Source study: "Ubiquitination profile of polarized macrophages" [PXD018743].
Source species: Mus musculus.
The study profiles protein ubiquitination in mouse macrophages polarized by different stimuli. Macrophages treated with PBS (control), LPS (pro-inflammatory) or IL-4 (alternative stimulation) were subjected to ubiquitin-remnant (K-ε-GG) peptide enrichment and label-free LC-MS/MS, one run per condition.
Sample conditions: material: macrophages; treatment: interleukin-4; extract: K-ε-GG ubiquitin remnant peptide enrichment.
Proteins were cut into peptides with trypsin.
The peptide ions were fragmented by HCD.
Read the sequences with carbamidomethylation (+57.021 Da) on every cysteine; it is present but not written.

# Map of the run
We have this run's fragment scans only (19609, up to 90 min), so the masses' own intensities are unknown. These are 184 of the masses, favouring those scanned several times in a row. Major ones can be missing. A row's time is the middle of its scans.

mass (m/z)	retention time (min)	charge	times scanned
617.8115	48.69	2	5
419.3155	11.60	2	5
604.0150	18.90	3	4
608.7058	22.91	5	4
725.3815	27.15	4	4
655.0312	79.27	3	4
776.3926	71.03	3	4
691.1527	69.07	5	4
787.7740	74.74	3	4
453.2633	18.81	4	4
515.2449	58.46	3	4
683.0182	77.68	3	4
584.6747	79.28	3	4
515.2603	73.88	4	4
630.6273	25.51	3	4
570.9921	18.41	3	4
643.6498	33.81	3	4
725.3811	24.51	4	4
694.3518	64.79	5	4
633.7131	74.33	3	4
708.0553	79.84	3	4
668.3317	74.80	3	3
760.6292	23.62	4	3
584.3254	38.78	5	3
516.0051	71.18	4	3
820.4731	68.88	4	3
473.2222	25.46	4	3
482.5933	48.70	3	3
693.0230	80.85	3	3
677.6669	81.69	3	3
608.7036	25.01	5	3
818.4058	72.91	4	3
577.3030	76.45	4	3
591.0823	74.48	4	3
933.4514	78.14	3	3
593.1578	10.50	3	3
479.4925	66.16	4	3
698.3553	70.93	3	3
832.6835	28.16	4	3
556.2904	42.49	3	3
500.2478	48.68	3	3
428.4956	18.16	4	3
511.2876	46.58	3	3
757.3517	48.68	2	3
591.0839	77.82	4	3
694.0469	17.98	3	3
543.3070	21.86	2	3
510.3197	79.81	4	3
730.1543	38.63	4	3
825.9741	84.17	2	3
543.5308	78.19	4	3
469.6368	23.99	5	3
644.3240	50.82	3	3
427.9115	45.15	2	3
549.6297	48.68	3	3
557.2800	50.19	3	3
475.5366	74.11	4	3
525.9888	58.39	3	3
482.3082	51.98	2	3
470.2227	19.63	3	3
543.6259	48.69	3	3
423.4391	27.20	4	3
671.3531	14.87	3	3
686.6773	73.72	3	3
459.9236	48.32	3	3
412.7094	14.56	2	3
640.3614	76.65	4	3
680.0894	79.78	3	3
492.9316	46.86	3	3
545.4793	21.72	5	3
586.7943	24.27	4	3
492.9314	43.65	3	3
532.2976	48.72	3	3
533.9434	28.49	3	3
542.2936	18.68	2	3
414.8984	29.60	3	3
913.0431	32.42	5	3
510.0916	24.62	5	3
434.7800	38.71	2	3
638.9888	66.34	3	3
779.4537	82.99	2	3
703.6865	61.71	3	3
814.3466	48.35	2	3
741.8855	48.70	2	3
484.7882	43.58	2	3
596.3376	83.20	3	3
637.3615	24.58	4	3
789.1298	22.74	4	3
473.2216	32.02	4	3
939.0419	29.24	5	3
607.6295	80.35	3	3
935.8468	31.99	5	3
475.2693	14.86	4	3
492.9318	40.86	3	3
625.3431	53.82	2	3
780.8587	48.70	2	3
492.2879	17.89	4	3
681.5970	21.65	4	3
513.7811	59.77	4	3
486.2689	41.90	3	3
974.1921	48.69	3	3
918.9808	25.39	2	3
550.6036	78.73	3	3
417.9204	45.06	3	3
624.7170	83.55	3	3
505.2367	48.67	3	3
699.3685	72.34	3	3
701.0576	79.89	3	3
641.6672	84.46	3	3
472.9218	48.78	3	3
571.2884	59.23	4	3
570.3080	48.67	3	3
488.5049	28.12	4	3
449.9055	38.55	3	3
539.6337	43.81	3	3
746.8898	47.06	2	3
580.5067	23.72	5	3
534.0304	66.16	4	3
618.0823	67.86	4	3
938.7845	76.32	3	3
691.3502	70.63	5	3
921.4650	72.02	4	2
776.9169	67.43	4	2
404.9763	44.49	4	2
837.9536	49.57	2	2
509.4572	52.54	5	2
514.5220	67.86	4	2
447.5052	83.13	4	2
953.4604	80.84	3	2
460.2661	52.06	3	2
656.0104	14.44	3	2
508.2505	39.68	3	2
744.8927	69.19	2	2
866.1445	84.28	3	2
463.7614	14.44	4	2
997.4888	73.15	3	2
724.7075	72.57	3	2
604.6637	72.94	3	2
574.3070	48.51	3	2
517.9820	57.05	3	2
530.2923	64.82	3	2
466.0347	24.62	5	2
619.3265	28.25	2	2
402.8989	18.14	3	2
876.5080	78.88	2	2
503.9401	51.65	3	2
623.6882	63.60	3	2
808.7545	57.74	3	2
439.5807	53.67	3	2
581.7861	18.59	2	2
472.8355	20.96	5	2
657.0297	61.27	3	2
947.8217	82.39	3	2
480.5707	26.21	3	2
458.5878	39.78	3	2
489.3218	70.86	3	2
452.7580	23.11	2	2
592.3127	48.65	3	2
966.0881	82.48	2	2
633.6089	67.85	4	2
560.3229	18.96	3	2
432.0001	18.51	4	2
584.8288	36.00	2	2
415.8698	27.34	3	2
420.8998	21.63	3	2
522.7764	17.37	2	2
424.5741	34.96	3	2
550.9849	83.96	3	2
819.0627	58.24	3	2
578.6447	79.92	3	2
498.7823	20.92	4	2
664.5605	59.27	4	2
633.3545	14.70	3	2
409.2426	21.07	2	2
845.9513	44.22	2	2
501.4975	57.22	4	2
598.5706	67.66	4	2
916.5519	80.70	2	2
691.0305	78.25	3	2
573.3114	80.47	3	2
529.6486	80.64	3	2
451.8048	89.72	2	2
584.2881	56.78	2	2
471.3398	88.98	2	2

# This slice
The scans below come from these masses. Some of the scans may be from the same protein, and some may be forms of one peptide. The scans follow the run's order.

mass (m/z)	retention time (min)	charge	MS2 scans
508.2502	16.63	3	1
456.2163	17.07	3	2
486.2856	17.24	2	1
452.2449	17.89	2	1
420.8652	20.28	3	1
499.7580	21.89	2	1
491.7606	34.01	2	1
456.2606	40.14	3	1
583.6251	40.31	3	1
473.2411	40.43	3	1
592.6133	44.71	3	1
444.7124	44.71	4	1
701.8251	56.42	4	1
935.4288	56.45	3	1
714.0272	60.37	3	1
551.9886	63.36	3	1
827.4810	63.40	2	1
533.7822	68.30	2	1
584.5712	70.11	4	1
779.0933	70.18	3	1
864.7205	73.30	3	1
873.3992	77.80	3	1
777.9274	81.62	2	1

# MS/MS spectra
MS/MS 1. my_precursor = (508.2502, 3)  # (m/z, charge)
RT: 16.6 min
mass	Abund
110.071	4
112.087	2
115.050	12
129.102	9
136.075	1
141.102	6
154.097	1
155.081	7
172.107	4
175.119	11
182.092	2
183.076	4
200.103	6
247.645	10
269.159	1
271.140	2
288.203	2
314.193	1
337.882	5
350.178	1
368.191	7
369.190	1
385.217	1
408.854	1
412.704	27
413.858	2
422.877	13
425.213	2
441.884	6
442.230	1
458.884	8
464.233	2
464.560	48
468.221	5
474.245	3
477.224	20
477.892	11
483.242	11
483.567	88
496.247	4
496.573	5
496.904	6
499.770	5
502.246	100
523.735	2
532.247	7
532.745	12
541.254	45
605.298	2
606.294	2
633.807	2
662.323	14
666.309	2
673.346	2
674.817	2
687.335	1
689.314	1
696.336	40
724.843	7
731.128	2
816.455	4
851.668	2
Interpretation: QAK(gg)QESNEYRR
How sure: 99%
Peak annotations: 175.12 is y(1); 247.65 is y(3)++; 369.19 is y(5)++; 412.70 is y(6)++; 477.22 is y(7)++; 541.25 is y(8)++; 662.32 is y(9)++; 441.88 is y(9)+++; 200.10 is b(2); 350.18 is b(5)++; 674.82 is b(10)++; 314.19 is y(2)-NH3; 606.29 is y(4)-NH3; 468.22 is y(7)-H2O++; 532.25 is y(8)-H2O++; 532.75 is y(8)-NH3++; 182.09 is b(2)-H2O; 183.08 is b(2)-NH3; 425.21 is b(3)-NH3; 172.11 is a(2); 502.25 is prec-H2O+++; 112.09 is immonium R-NH3; 136.08 is immonium Y

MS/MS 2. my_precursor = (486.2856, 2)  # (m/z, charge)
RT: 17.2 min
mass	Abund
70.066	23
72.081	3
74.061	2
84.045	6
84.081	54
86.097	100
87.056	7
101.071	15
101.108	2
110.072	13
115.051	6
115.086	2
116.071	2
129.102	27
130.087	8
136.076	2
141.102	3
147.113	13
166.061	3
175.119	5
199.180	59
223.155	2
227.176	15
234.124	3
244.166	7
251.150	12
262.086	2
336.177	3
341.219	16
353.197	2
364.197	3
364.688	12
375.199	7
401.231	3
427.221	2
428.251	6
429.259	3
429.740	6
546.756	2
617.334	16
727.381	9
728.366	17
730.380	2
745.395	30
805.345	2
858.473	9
Interpretation: LLQK(gg)NNK
How sure: 90%
Peak annotations: 147.11 is y(1); 375.20 is y(3); 617.33 is y(4); 745.40 is y(5); 858.47 is y(6); 429.74 is y(6)++; 227.18 is b(2); 129.10 is y(1)-H2O; 130.09 is y(1)-NH3; 728.37 is y(5)-NH3; 364.69 is y(5)-NH3++; 199.18 is a(2); 84.05 is immonium Q-NH3; 84.08 is immonium K-NH3; 86.10 is immonium L/I; 87.06 is immonium N; 101.07 is immonium Q; 101.11 is immonium K

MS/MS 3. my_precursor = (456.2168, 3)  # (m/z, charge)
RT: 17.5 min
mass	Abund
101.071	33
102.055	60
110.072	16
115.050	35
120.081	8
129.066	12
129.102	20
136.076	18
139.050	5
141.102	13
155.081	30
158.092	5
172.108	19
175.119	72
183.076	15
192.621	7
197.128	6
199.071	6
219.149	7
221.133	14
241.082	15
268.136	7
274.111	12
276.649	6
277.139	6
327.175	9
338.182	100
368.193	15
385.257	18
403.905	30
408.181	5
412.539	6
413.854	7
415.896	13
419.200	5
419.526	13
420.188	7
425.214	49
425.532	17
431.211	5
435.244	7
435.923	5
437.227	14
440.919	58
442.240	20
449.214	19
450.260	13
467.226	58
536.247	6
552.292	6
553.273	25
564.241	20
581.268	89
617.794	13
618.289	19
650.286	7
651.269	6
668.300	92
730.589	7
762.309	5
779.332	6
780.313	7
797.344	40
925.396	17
Interpretation: QAK(gg)QESNEYR
How sure: 99%
Peak annotations: 175.12 is y(1); 338.18 is y(2); 467.23 is y(3); 581.27 is y(4); 668.30 is y(5); 797.34 is y(6); 925.40 is y(7); 442.24 is b(3); 158.09 is y(1)-NH3; 449.21 is y(3)-H2O; 564.24 is y(4)-NH3; 650.29 is y(5)-H2O; 651.27 is y(5)-NH3; 779.33 is y(6)-H2O; 780.31 is y(6)-NH3; 183.08 is b(2)-NH3; 425.21 is b(3)-NH3; 552.29 is b(4)-H2O; 553.27 is b(4)-NH3; 276.65 is b(4)-H2O++; 277.14 is b(4)-NH3++; 101.07 is a(1); 172.11 is a(2); 102.06 is immonium E; 136.08 is immonium Y

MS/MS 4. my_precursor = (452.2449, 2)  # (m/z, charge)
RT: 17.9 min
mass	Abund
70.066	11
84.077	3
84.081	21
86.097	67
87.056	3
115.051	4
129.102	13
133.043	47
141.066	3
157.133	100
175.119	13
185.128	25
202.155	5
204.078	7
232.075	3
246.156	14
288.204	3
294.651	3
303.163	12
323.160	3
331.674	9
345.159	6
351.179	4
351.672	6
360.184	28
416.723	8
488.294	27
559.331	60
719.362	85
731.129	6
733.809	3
Interpretation: ALCAK(gg)AR
How sure: 99%
Peak annotations: 175.12 is y(1); 246.16 is y(2); 488.29 is y(3); 559.33 is y(4); 719.36 is y(5); 360.18 is y(5)++; 416.72 is y(6)++; 185.13 is b(2); 345.16 is b(3); 351.67 is y(5)-NH3++; 157.13 is a(2); 204.08 is internal-CA-CO; 232.08 is internal-CA; 86.10 is immonium L/I; 133.04 is immonium C(cam)

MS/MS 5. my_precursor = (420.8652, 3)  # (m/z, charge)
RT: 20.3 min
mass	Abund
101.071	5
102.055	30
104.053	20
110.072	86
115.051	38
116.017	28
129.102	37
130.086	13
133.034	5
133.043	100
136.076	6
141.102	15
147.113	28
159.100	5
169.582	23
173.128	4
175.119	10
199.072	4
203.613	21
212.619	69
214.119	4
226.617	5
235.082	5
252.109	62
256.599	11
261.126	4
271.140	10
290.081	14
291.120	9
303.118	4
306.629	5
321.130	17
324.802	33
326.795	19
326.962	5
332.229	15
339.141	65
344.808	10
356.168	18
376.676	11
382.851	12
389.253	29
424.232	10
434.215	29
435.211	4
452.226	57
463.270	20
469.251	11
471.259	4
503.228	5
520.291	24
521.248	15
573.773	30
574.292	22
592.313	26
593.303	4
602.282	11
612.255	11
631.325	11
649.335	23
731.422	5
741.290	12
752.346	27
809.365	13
Interpretation: HNSICEMK(gg)K
How sure: 99%
Peak annotations: 147.11 is y(1); 389.25 is y(2); 520.29 is y(3); 649.34 is y(4); 809.37 is y(5); 252.11 is b(2); 339.14 is b(3); 452.23 is b(4); 226.62 is b(4)++; 612.26 is b(5); 306.63 is b(5)++; 129.10 is y(1)-H2O; 130.09 is y(1)-NH3; 631.33 is y(4)-H2O; 235.08 is b(2)-NH3; 321.13 is b(3)-H2O; 434.22 is b(4)-H2O; 424.23 is a(4); 503.23 is internal-EMK(gg); 102.06 is immonium E; 104.05 is immonium M; 110.07 is immonium H; 133.04 is immonium C(cam)

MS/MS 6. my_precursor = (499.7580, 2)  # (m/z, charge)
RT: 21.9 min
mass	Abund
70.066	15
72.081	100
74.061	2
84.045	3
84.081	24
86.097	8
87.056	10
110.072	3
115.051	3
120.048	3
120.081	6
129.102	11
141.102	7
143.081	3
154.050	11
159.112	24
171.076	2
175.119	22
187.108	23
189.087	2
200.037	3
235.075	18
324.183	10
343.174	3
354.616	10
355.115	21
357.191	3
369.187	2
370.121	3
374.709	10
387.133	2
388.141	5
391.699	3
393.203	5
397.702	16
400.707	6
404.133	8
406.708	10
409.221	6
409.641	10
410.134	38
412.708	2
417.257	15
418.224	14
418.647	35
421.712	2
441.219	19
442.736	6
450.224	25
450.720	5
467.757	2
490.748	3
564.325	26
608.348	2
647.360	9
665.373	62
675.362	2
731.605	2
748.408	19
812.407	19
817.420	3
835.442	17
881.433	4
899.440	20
Interpretation: VSM(ox)TFK(gg)R
How sure: 99%
Peak annotations: 175.12 is y(1); 417.26 is y(2); 564.33 is y(3); 665.37 is y(4); 812.41 is y(5); 406.71 is y(5)++; 899.44 is y(6); 450.22 is y(6)++; 187.11 is b(2); 647.36 is y(4)-H2O; 324.18 is y(4)-H2O++; 748.41 is y(5)-CH4SO; 374.71 is y(5)-CH4SO++; 397.70 is y(5)-H2O++; 835.44 is y(6)-CH4SO; 881.43 is y(6)-H2O; 418.22 is y(6)-CH4SO++; 441.22 is y(6)-H2O++; 159.11 is a(2); 467.76 is prec-CH4SO++; 490.75 is prec-H2O++; 235.08 is internal-SM(ox); 72.08 is immonium V; 74.06 is immonium T; 120.08 is immonium F

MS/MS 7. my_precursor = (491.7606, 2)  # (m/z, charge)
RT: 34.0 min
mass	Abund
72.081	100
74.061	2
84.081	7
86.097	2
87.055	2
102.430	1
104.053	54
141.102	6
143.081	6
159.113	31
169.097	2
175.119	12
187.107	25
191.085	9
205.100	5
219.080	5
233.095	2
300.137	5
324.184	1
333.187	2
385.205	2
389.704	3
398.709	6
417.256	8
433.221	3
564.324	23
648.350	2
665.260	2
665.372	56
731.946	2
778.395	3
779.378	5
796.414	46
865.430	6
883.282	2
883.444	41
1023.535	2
Relative to scan 6, this peptide measures about 15.99 Da lighter. The peaks in common include scan 6's b(2), y(1), y(2), y(3) and y(4). Moved by the same mass, divided by the ion's charge: scan 6's y(5) to 796.41, y(5)++ to 398.71, y(6) to 883.44.
Interpretation: VSMTFK(gg)R
How sure: 99%
Peak annotations: 175.12 is y(1); 417.26 is y(2); 564.32 is y(3); 665.37 is y(4); 333.19 is y(4)++; 796.41 is y(5); 398.71 is y(5)++; 883.44 is y(6); 187.11 is b(2); 648.35 is y(4)-NH3; 324.18 is y(4)-H2O++; 778.40 is y(5)-H2O; 779.38 is y(5)-NH3; 389.70 is y(5)-H2O++; 865.43 is y(6)-H2O; 433.22 is y(6)-H2O++; 169.10 is b(2)-H2O; 300.14 is b(3)-H2O; 159.11 is a(2); 191.09 is internal-SM-CO; 205.10 is internal-MT-CO; 219.08 is internal-SM; 233.10 is internal-MT; 72.08 is immonium V; 74.06 is immonium T; 104.05 is immonium M

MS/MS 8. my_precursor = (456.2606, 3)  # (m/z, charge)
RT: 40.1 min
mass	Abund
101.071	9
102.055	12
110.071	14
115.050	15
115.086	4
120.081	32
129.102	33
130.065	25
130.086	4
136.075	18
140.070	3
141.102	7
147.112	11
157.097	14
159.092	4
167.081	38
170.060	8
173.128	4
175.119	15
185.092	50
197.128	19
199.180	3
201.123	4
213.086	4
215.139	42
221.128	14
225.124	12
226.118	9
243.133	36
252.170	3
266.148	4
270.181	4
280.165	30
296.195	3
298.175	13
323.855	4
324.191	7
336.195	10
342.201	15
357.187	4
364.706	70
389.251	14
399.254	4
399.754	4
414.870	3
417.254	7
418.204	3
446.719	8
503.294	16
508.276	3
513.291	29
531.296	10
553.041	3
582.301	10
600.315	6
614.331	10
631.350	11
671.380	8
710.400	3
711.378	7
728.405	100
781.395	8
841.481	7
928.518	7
Interpretation: ELVPSIPQNK(gg)K
How sure: 99%
Peak annotations: 147.11 is y(1); 389.25 is y(2); 503.29 is y(3); 631.35 is y(4); 728.41 is y(5); 364.71 is y(5)++; 841.48 is y(6); 928.52 is y(7); 513.29 is y(8)++; 243.13 is b(2); 342.20 is b(3); 129.10 is y(1)-H2O; 130.09 is y(1)-NH3; 614.33 is y(4)-NH3; 711.38 is y(5)-NH3; 225.12 is b(2)-H2O; 324.19 is b(3)-H2O; 508.28 is b(5)-H2O; 102.06 is a(1); 215.14 is a(2); 157.10 is internal-PS-CO; 167.08 is internal-PS-H2O; 173.13 is internal-SI-CO; 185.09 is internal-PS; 197.13 is internal-VP; 201.12 is internal-SI; 226.12 is internal-PQ; 280.17 is internal-PSI-H2O; 298.18 is internal-PSI; 357.19 is internal-NK(gg); 582.30 is internal-PQNK(gg); 101.07 is immonium Q

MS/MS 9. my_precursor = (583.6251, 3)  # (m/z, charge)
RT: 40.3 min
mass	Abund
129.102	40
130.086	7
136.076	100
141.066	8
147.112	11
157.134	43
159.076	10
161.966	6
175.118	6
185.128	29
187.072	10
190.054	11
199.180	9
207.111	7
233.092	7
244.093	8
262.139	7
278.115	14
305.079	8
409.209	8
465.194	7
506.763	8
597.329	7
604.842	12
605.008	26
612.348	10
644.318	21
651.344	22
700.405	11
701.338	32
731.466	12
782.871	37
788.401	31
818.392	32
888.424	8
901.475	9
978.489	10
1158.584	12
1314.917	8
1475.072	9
Interpretation: LAYNEEQIHK(gg)FDK
How sure: 99%
Peak annotations: 147.11 is y(1); 262.14 is y(2); 409.21 is y(3); 651.34 is y(4); 788.40 is y(5); 1158.58 is y(8); 644.32 is y(9)++; 701.34 is y(10)++; 782.87 is y(11)++; 818.39 is y(12)++; 185.13 is b(2); 129.10 is y(1)-H2O; 130.09 is y(1)-NH3; 506.76 is y(7)-NH3++; 157.13 is a(2); 244.09 is internal-NE; 278.12 is internal-YN; 136.08 is immonium Y

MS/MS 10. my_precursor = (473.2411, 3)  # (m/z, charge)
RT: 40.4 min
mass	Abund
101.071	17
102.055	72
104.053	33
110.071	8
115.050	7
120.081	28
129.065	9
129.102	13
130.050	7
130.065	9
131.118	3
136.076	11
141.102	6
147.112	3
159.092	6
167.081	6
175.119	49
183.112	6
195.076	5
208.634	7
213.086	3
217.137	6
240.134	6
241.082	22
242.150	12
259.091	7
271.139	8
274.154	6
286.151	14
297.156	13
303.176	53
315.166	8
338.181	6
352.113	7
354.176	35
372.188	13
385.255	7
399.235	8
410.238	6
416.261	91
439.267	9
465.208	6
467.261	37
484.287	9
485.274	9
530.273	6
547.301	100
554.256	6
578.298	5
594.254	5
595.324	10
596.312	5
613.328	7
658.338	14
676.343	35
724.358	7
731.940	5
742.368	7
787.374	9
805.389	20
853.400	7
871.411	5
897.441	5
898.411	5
Interpretation: EK(gg)LQEEMLQR
How sure: 99%
Peak annotations: 175.12 is y(1); 303.18 is y(2); 416.26 is y(3); 208.63 is y(3)++; 547.30 is y(4); 274.15 is y(4)++; 676.34 is y(5); 805.39 is y(6); 372.19 is b(2); 485.27 is b(3); 613.33 is b(4); 742.37 is b(5); 871.41 is b(6); 286.15 is y(2)-NH3; 399.24 is y(3)-NH3; 530.27 is y(4)-NH3; 658.34 is y(5)-H2O; 787.37 is y(6)-H2O; 354.18 is b(2)-H2O; 467.26 is b(3)-H2O; 595.32 is b(4)-H2O; 724.36 is b(5)-H2O; 853.40 is b(6)-H2O; 102.06 is a(1); 241.08 is internal-EE-H2O; 242.15 is internal-LQ; 259.09 is internal-EE; 484.29 is internal-K(gg)LQ; 101.07 is immonium Q; 104.05 is immonium M

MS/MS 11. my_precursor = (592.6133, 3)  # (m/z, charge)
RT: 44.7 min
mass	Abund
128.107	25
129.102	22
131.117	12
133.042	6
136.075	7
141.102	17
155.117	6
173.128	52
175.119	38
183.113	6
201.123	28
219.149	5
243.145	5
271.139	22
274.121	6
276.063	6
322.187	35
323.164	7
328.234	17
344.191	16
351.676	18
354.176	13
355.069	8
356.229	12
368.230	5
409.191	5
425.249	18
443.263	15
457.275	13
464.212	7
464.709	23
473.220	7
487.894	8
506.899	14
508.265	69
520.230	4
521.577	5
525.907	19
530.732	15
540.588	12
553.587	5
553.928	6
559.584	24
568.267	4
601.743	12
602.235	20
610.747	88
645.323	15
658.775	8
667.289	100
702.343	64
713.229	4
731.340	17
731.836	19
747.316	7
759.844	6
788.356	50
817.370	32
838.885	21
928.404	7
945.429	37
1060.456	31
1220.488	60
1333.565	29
Interpretation: VTK(gg)ICDQDGHWFR
How sure: 99%
Peak annotations: 175.12 is y(1); 322.19 is y(2); 508.27 is y(3); 645.32 is y(4); 323.16 is y(4)++; 702.34 is y(5); 351.68 is y(5)++; 817.37 is y(6); 409.19 is y(6)++; 945.43 is y(7); 473.22 is y(7)++; 1060.46 is y(8); 530.73 is y(8)++; 1220.49 is y(9); 610.75 is y(9)++; 1333.57 is y(10); 667.29 is y(10)++; 788.36 is y(11)++; 525.91 is y(11)+++; 838.89 is y(12)++; 201.12 is b(2); 443.26 is b(3); 928.40 is y(7)-NH3; 464.21 is y(7)-H2O++; 464.71 is y(7)-NH3++; 601.74 is y(9)-H2O++; 602.24 is y(9)-NH3++; 658.78 is y(10)-NH3++; 183.11 is b(2)-H2O; 425.25 is b(3)-H2O; 173.13 is a(2); 274.12 is internal-IC; 276.06 is internal-CD; 328.23 is internal-K(gg)I-CO; 344.19 is internal-TK(gg); 356.23 is internal-K(gg)I; 457.28 is internal-TK(gg)I; 133.04 is immonium C(cam)

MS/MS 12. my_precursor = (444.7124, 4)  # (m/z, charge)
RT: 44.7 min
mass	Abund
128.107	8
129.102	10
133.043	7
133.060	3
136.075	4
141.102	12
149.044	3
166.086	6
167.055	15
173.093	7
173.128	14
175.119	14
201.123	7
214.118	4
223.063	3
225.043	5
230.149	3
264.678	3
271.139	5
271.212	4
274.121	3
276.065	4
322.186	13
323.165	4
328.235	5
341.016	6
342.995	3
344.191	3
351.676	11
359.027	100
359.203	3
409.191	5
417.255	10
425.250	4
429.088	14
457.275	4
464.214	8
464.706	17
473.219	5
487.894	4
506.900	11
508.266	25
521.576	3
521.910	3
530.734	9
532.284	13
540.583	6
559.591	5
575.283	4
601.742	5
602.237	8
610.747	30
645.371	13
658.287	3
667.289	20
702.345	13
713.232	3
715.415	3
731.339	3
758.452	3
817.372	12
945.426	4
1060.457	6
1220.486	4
The same neutral mass as scan 11, in a different charge state and at about the same time. Shared peaks include scan 11's y(6)++, y(7), y(7)++, y(8), y(8)++, y(9), y(9)++ and y(10)++.
Interpretation: VTK(gg)ICDQDGHWFR
How sure: 99%
Peak annotations: 175.12 is y(1); 322.19 is y(2); 508.27 is y(3); 323.17 is y(4)++; 702.35 is y(5); 351.68 is y(5)++; 817.37 is y(6); 409.19 is y(6)++; 945.43 is y(7); 473.22 is y(7)++; 1060.46 is y(8); 530.73 is y(8)++; 1220.49 is y(9); 610.75 is y(9)++; 667.29 is y(10)++; 559.59 is y(12)+++; 201.12 is b(2); 464.21 is y(7)-H2O++; 464.71 is y(7)-NH3++; 601.74 is y(9)-H2O++; 602.24 is y(9)-NH3++; 658.29 is y(10)-H2O++; 425.25 is b(3)-H2O; 173.13 is a(2); 274.12 is internal-IC; 276.07 is internal-CD; 344.19 is internal-TK(gg); 457.28 is internal-TK(gg)I; 133.04 is immonium C(cam)

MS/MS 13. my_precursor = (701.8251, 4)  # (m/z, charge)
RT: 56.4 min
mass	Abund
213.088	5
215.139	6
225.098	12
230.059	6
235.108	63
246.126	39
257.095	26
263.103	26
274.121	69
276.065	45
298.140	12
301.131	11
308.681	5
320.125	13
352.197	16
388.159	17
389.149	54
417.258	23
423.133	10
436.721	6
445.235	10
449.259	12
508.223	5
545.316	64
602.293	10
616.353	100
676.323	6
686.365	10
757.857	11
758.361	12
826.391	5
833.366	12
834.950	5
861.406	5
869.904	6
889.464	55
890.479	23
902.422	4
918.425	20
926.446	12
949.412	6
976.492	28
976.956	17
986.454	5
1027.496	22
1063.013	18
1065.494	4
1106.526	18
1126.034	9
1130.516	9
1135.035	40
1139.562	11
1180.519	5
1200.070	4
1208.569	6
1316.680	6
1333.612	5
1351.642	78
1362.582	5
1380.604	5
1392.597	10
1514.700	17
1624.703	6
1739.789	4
Interpretation: LCDFGSATTISHYPDYSWSAQK(gg)R
How sure: 99%
Peak annotations: 417.26 is y(2); 545.32 is y(3); 616.35 is y(4); 308.68 is y(4)++; 352.20 is y(5)++; 889.46 is y(6); 445.24 is y(6)++; 976.49 is y(7); 1139.56 is y(8); 1351.64 is y(10); 676.32 is y(10)++; 1514.70 is y(11); 757.86 is y(11)++; 826.39 is y(12)++; 869.90 is y(13)++; 926.45 is y(14)++; 976.96 is y(15)++; 1027.50 is y(16)++; 1063.01 is y(17)++; 1106.53 is y(18)++; 1135.04 is y(19)++; 1208.57 is y(20)++; 274.12 is b(2); 389.15 is b(3); 833.37 is b(15)++; 686.37 is y(5)-NH3; 436.72 is y(6)-NH3++; 1126.03 is y(19)-H2O++; 1200.07 is y(20)-NH3++; 949.41 is b(17)-H2O++; 246.13 is a(2); 213.09 is internal-PD; 215.14 is internal-TI; 225.10 is internal-SH; 235.11 is internal-DF-CO; 263.10 is internal-DF; 276.07 is internal-CD; 301.13 is internal-HY; 320.13 is internal-DFG; 423.13 is internal-CDF; 758.36 is y(11)++ iso1

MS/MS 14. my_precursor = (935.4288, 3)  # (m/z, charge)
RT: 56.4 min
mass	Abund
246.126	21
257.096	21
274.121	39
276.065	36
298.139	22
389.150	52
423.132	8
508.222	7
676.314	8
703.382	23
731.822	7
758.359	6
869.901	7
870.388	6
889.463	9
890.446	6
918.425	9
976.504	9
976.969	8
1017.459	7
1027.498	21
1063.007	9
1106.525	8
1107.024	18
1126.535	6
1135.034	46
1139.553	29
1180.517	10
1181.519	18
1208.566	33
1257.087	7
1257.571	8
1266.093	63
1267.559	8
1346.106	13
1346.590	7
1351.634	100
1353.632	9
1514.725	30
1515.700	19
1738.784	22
The same neutral mass as scan 13, at another charge and at about the same time. Shared peaks include that scan's y(11), y(13)++, y(15)++, y(16)++, y(17)++, y(18)++, y(19)++ and y(20)++.
Interpretation: LCDFGSATTISHYPDYSWSAQK(gg)R
How sure: 99%
Peak annotations: 703.38 is y(5); 889.46 is y(6); 976.50 is y(7); 1139.55 is y(8); 1351.63 is y(10); 676.31 is y(10)++; 1514.73 is y(11); 1738.78 is y(13); 869.90 is y(13)++; 976.97 is y(15)++; 1027.50 is y(16)++; 1063.01 is y(17)++; 1106.53 is y(18)++; 1135.03 is y(19)++; 1208.57 is y(20)++; 1266.09 is y(21)++; 1346.11 is y(22)++; 274.12 is b(2); 389.15 is b(3); 1126.54 is y(19)-NH3++; 1257.09 is y(21)-H2O++; 1257.57 is y(21)-NH3++; 246.13 is a(2); 276.07 is internal-CD; 423.13 is internal-CDF; 1107.02 is y(18)++ iso1

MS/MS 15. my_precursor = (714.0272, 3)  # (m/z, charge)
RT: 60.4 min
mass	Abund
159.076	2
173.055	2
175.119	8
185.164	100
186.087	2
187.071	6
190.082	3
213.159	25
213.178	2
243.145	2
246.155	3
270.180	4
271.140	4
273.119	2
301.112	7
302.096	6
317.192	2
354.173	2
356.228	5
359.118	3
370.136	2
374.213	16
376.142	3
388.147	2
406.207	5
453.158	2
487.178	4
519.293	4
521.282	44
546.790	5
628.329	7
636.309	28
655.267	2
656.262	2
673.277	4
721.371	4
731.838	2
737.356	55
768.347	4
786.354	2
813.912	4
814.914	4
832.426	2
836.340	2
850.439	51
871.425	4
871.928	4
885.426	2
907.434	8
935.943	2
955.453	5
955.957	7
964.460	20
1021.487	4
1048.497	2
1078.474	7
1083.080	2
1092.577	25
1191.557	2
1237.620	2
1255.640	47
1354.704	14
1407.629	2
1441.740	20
Interpretation: VIGEDGQSVYK(gg)LTDFGAAR
How sure: 99%
Peak annotations: 175.12 is y(1); 246.16 is y(2); 317.19 is y(3); 374.21 is y(4); 521.28 is y(5); 636.31 is y(6); 737.36 is y(7); 850.44 is y(8); 1092.58 is y(9); 546.79 is y(9)++; 1255.64 is y(10); 628.33 is y(10)++; 1354.70 is y(11); 1441.74 is y(12); 721.37 is y(12)++; 813.91 is y(14)++; 871.43 is y(15)++; 935.94 is y(16)++; 964.46 is y(17)++; 213.16 is b(2); 270.18 is b(3); 786.35 is b(8); 885.43 is b(9); 1048.50 is b(10); 832.43 is y(8)-H2O; 1237.62 is y(10)-H2O; 955.45 is y(17)-H2O++; 768.35 is b(8)-H2O; 185.16 is a(2); 159.08 is internal-GE-CO; 173.06 is internal-DG; 186.09 is internal-GQ; 187.07 is internal-GE; 273.12 is internal-GQS; 301.11 is internal-DGQ; 302.10 is internal-GED; 356.23 is internal-K(gg)L; 359.12 is internal-GEDG; 388.15 is internal-DGQS; 406.21 is internal-YK(gg); 519.29 is internal-YK(gg)L; 871.93 is y(15)++ iso1; 955.96 is y(17)-H2O++ iso1

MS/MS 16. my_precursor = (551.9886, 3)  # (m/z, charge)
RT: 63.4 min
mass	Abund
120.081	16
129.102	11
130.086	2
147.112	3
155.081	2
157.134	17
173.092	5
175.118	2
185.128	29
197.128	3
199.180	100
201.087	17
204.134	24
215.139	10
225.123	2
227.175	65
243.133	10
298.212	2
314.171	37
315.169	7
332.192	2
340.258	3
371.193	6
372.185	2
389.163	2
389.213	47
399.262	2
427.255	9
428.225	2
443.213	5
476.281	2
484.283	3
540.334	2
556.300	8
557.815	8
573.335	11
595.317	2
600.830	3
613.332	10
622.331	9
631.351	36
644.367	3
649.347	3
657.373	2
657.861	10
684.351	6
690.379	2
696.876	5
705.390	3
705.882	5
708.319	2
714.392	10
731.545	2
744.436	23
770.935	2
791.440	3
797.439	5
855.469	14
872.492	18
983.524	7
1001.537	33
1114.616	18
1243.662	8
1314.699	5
Interpretation: ILLAELEQLK(gg)GQGK
How sure: 99%
Peak annotations: 147.11 is y(1); 204.13 is y(2); 332.19 is y(3); 389.21 is y(4); 631.35 is y(5); 744.44 is y(6); 872.49 is y(7); 1001.54 is y(8); 1114.62 is y(9); 557.82 is y(9)++; 1243.66 is y(10); 622.33 is y(10)++; 1314.70 is y(11); 714.39 is y(12)++; 770.94 is y(13)++; 227.18 is b(2); 340.26 is b(3); 540.33 is b(5); 129.10 is y(1)-H2O; 130.09 is y(1)-NH3; 315.17 is y(3)-NH3; 372.19 is y(4)-NH3; 855.47 is y(7)-NH3; 983.52 is y(8)-H2O; 613.33 is y(10)-H2O++; 705.39 is y(12)-H2O++; 705.88 is y(12)-NH3++; 199.18 is a(2); 157.13 is internal-LA-CO; 173.09 is internal-AE-CO; 185.13 is internal-LA; 201.09 is internal-AE; 215.14 is internal-EL-CO; 225.12 is internal-EL-H2O; 243.13 is internal-EL; 298.21 is internal-LLA; 314.17 is internal-LAE; 371.19 is internal-LEQ; 427.26 is internal-LLAE; 428.23 is internal-K(gg)GQ; 443.21 is internal-AELE

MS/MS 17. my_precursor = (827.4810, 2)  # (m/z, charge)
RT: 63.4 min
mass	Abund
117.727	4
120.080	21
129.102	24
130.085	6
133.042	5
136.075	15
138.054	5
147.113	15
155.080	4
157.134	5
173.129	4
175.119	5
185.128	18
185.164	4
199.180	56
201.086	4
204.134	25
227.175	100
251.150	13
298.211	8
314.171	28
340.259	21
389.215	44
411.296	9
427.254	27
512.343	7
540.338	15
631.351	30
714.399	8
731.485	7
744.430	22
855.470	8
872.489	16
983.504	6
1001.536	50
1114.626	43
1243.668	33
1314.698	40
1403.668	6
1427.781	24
Same neutral mass as scan 16, at another charge and at about the same time. Shared peaks include scan 16's y(5), y(6), y(7), y(8), y(9), y(10), y(11) and y(12)++.
Interpretation: ILLAELEQLK(gg)GQGK
How sure: 99%
Peak annotations: 147.11 is y(1); 204.13 is y(2); 389.22 is y(4); 631.35 is y(5); 744.43 is y(6); 872.49 is y(7); 1001.54 is y(8); 1114.63 is y(9); 1243.67 is y(10); 1314.70 is y(11); 1427.78 is y(12); 714.40 is y(12)++; 227.18 is b(2); 340.26 is b(3); 411.30 is b(4); 540.34 is b(5); 129.10 is y(1)-H2O; 130.09 is y(1)-NH3; 855.47 is y(7)-NH3; 199.18 is a(2); 512.34 is a(5); 157.13 is internal-LA-CO; 185.13 is internal-LA; 201.09 is internal-AE; 298.21 is internal-LLA; 314.17 is internal-LAE; 427.25 is internal-LLAE

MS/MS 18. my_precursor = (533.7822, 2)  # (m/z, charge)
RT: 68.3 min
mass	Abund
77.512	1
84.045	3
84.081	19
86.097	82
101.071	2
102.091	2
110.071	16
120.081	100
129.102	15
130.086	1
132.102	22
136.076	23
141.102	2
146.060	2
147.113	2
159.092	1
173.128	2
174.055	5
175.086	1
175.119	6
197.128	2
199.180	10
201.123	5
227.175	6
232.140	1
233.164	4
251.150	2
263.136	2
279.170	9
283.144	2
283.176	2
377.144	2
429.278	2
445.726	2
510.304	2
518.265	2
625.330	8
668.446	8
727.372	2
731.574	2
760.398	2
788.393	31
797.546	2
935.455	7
Interpretation: K(gg)PVADYFL
How sure: 99%
Peak annotations: 132.10 is y(1); 279.17 is y(2); 727.37 is y(6); 510.30 is b(4); 625.33 is b(5); 788.39 is b(6); 935.46 is b(7); 760.40 is a(6); 197.13 is internal-PV; 86.10 is immonium L/I; 120.08 is immonium F; 136.08 is immonium Y

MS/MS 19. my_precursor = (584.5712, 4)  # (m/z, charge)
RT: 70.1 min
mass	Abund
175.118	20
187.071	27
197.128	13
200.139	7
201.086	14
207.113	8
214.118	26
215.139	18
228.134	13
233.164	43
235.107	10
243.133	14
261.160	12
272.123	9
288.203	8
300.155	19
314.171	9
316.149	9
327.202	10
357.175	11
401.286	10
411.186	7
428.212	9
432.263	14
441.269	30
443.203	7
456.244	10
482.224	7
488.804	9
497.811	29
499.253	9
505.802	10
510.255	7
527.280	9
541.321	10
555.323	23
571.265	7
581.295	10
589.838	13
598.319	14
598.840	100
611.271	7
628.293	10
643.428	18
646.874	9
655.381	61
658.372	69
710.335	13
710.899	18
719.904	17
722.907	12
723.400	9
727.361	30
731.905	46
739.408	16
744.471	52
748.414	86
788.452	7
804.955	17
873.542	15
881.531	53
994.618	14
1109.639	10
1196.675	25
Interpretation: VNLEAAELGEISDIHTK(gg)LLR
How sure: 99%
Peak annotations: 175.12 is y(1); 288.20 is y(2); 401.29 is y(3); 643.43 is y(4); 744.47 is y(5); 881.53 is y(6); 441.27 is y(6)++; 994.62 is y(7); 497.81 is y(7)++; 1109.64 is y(8); 555.32 is y(8)++; 1196.68 is y(9); 598.84 is y(9)++; 655.38 is y(10)++; 719.90 is y(11)++; 748.41 is y(12)++; 804.96 is y(13)++; 214.12 is b(2); 327.20 is b(3); 456.24 is b(4); 527.28 is b(5); 598.32 is b(6); 727.36 is b(7); 432.26 is y(6)-H2O++; 488.80 is y(7)-H2O++; 589.84 is y(9)-H2O++; 646.87 is y(10)-NH3++; 710.90 is y(11)-H2O++; 739.41 is y(12)-H2O++; 510.26 is b(5)-NH3; 581.30 is b(6)-NH3; 710.34 is b(7)-NH3; 187.07 is internal-GE; 200.14 is internal-NL-CO; 201.09 is internal-EA; 215.14 is internal-LE-CO; 228.13 is internal-NL; 243.13 is internal-LE; 272.12 is internal-EAA; 300.16 is internal-ELG; 314.17 is internal-LEA; 316.15 is internal-ISD; 357.18 is internal-NLE; 428.21 is internal-NLEA

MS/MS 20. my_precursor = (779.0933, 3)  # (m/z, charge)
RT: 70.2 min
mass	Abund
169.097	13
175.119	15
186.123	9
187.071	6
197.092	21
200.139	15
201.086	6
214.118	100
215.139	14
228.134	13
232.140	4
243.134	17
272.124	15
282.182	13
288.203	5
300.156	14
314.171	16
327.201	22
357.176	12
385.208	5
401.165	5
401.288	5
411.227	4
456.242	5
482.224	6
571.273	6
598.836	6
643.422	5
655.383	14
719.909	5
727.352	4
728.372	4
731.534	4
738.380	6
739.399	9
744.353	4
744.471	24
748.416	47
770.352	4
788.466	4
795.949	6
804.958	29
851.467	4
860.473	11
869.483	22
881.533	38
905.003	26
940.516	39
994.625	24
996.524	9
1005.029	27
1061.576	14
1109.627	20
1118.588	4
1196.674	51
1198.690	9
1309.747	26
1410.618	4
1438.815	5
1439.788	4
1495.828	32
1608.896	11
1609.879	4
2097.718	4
The same neutral mass as scan 19, in a different charge state and at about the same time. The peaks in common include scan 19's y(7), y(8), y(9), y(9)++, y(10)++, y(11)++, y(12)++ and y(13)++.
Interpretation: VNLEAAELGEISDIHTK(gg)LLR
How sure: 99%
Peak annotations: 175.12 is y(1); 288.20 is y(2); 401.29 is y(3); 643.42 is y(4); 744.47 is y(5); 881.53 is y(6); 994.63 is y(7); 1109.63 is y(8); 1196.67 is y(9); 598.84 is y(9)++; 1309.75 is y(10); 655.38 is y(10)++; 1438.82 is y(11); 719.91 is y(11)++; 1495.83 is y(12); 748.42 is y(12)++; 1608.90 is y(13); 804.96 is y(13)++; 869.48 is y(14)++; 905.00 is y(15)++; 940.52 is y(16)++; 1005.03 is y(17)++; 1061.58 is y(18)++; 1118.59 is y(19)++; 214.12 is b(2); 327.20 is b(3); 456.24 is b(4); 727.35 is b(7); 739.40 is y(12)-H2O++; 795.95 is y(13)-H2O++; 860.47 is y(14)-H2O++; 996.52 is y(17)-NH3++; 197.09 is b(2)-NH3; 186.12 is a(2); 187.07 is internal-GE; 200.14 is internal-NL-CO; 201.09 is internal-EA; 215.14 is internal-LE-CO; 228.13 is internal-NL; 243.13 is internal-LE; 272.12 is internal-EAA; 300.16 is internal-ELG; 314.17 is internal-LEA; 357.18 is internal-NLE; 385.21 is internal-LEAA; 401.17 is internal-EAAE

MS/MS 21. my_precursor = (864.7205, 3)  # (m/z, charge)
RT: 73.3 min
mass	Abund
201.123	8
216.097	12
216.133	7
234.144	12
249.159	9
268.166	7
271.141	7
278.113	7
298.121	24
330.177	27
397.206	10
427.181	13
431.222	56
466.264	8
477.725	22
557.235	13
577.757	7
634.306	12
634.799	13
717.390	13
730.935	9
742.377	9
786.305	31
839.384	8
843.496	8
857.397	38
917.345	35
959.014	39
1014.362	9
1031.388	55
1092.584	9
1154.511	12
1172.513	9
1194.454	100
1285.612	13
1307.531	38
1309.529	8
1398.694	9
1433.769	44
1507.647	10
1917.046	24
Interpretation: SK(gg)TPVDDPMSLLYNMNDCYSK
How sure: 99%
Peak annotations: 234.14 is y(2); 397.21 is y(3); 557.24 is y(4); 786.31 is y(6); 917.35 is y(7); 1031.39 is y(8); 1194.45 is y(9); 1307.53 is y(10); 1507.65 is y(12); 330.18 is b(2); 431.22 is b(3); 742.38 is b(6); 857.40 is b(7); 477.73 is b(8)++; 1172.51 is b(10); 1285.61 is b(11); 1398.69 is b(12); 216.13 is y(2)-H2O; 1014.36 is y(8)-NH3; 839.38 is b(7)-H2O; 1154.51 is b(10)-H2O; 577.76 is b(10)-H2O++; 634.31 is b(11)-H2O++; 634.80 is b(11)-NH3++; 201.12 is internal-SL; 278.11 is internal-YN; 427.18 is internal-PVDD

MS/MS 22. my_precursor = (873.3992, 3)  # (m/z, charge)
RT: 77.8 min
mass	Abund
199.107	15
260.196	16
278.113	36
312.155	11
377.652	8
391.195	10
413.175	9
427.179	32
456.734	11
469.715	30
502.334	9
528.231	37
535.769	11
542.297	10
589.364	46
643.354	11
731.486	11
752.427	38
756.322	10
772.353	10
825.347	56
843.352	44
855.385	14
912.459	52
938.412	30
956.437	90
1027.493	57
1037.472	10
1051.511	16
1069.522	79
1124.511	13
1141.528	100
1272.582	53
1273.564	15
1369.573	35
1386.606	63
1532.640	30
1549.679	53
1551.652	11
Interpretation: TPVDDPMSLLYNMNDCYSK(gg)LK
How sure: 99%
Peak annotations: 260.20 is y(2); 502.33 is y(3); 589.36 is y(4); 752.43 is y(5); 912.46 is y(6); 456.73 is y(6)++; 1027.49 is y(7); 1141.53 is y(8); 1386.61 is y(10); 1549.68 is y(11); 199.11 is b(2); 528.23 is b(5); 756.32 is b(7); 843.35 is b(8); 956.44 is b(9); 1069.52 is b(10); 1124.51 is y(8)-NH3; 1369.57 is y(10)-NH3; 1532.64 is y(11)-NH3; 1037.47 is y(16)-NH3++; 825.35 is b(8)-H2O; 1051.51 is b(10)-H2O; 278.11 is internal-YN; 312.16 is internal-PVD; 391.20 is internal-LYN; 427.18 is internal-PVDD; 542.30 is internal-PMSLL

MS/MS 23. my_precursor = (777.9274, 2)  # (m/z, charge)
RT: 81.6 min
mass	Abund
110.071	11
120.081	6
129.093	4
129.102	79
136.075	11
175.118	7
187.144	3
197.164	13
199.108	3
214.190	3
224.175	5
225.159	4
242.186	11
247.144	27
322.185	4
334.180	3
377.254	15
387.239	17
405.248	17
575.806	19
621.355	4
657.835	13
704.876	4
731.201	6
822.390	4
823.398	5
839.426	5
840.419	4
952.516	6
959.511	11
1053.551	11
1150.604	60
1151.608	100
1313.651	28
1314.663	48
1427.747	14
Interpretation: KIYMTRK(gg)LMEK
How sure: 60%
Close rivals: something else (confidence 40%)
Peak annotations: 1150.60 is y(8); 575.81 is y(8)++; 242.19 is b(2); 405.25 is b(3); 704.88 is b(10)++; 129.10 is y(1)-H2O; 224.18 is b(2)-H2O; 225.16 is b(2)-NH3; 387.24 is b(3)-H2O; 214.19 is a(2); 377.25 is a(3); 136.08 is immonium Y

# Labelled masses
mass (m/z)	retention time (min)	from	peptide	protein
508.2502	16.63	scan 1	QAK(gg)QESNEYRR	Vim
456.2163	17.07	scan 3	QAK(gg)QESNEYR	Vim
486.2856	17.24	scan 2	LLQK(gg)NNK	Eif3b
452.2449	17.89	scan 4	ALCAK(gg)AR	Ppp4c
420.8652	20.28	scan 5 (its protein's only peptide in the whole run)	HNSICEMK(gg)K	Clec6a (rests on one peptide)
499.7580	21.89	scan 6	VSM(ox)TFK(gg)R	Laptm4a
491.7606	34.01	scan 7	VSMTFK(gg)R	Laptm4a
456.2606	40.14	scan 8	ELVPSIPQNK(gg)K	Id2
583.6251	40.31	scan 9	LAYNEEQIHK(gg)FDK	Tbk1
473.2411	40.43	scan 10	EK(gg)LQEEMLQR	Vim
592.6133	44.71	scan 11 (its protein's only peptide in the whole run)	VTK(gg)ICDQDGHWFR	Calcrl (rests on one peptide)
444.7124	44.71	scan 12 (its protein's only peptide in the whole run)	VTK(gg)ICDQDGHWFR	Calcrl (rests on one peptide)
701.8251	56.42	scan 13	LCDFGSATTISHYPDYSWSAQK(gg)R	Gak
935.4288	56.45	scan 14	LCDFGSATTISHYPDYSWSAQK(gg)R	Gak
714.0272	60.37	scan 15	VIGEDGQSVYK(gg)LTDFGAAR	Tbk1
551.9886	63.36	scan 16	ILLAELEQLK(gg)GQGK	Vim
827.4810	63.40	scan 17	ILLAELEQLK(gg)GQGK	Vim
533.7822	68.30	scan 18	K(gg)PVADYFL	Ppp4c
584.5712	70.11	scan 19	VNLEAAELGEISDIHTK(gg)LLR	Tbk1
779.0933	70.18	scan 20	VNLEAAELGEISDIHTK(gg)LLR	Tbk1
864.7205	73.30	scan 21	SK(gg)TPVDDPMSLLYNMNDCYSK	Id2
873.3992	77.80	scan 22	TPVDDPMSLLYNMNDCYSK(gg)LK	Id2
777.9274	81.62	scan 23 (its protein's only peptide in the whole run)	KIYMTRK(gg)LMEK (uncertain)	Lrriq3, if the peptide is right (rests on one peptide)

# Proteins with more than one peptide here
- Scans 1, 3, 10, 16 and 17: 4 peptides of Vimentin (Vim, P20152). These scans cover residues 130-143, 187-196 and 311-321 of its 466 residues.
- Scans 4 and 18: 2 peptides of Serine/threonine-protein phosphatase 4 catalytic subunit (Ppp4c, P97470). These scans cover residues 27-33 and 300-307 of its 307 residues.
- Scans 8, 21 and 22: 3 peptides of DNA-binding protein inhibitor ID-2 (Id2, P41136). These scans cover residues 25-58 of its 134 residues.
- Scans 9, 15, 19 and 20: 3 peptides of Serine/threonine-protein kinase TBK1 (Tbk1, Q9WUN2). These scans cover residues 144-162, 488-507 and 575-587 of its 729 residues.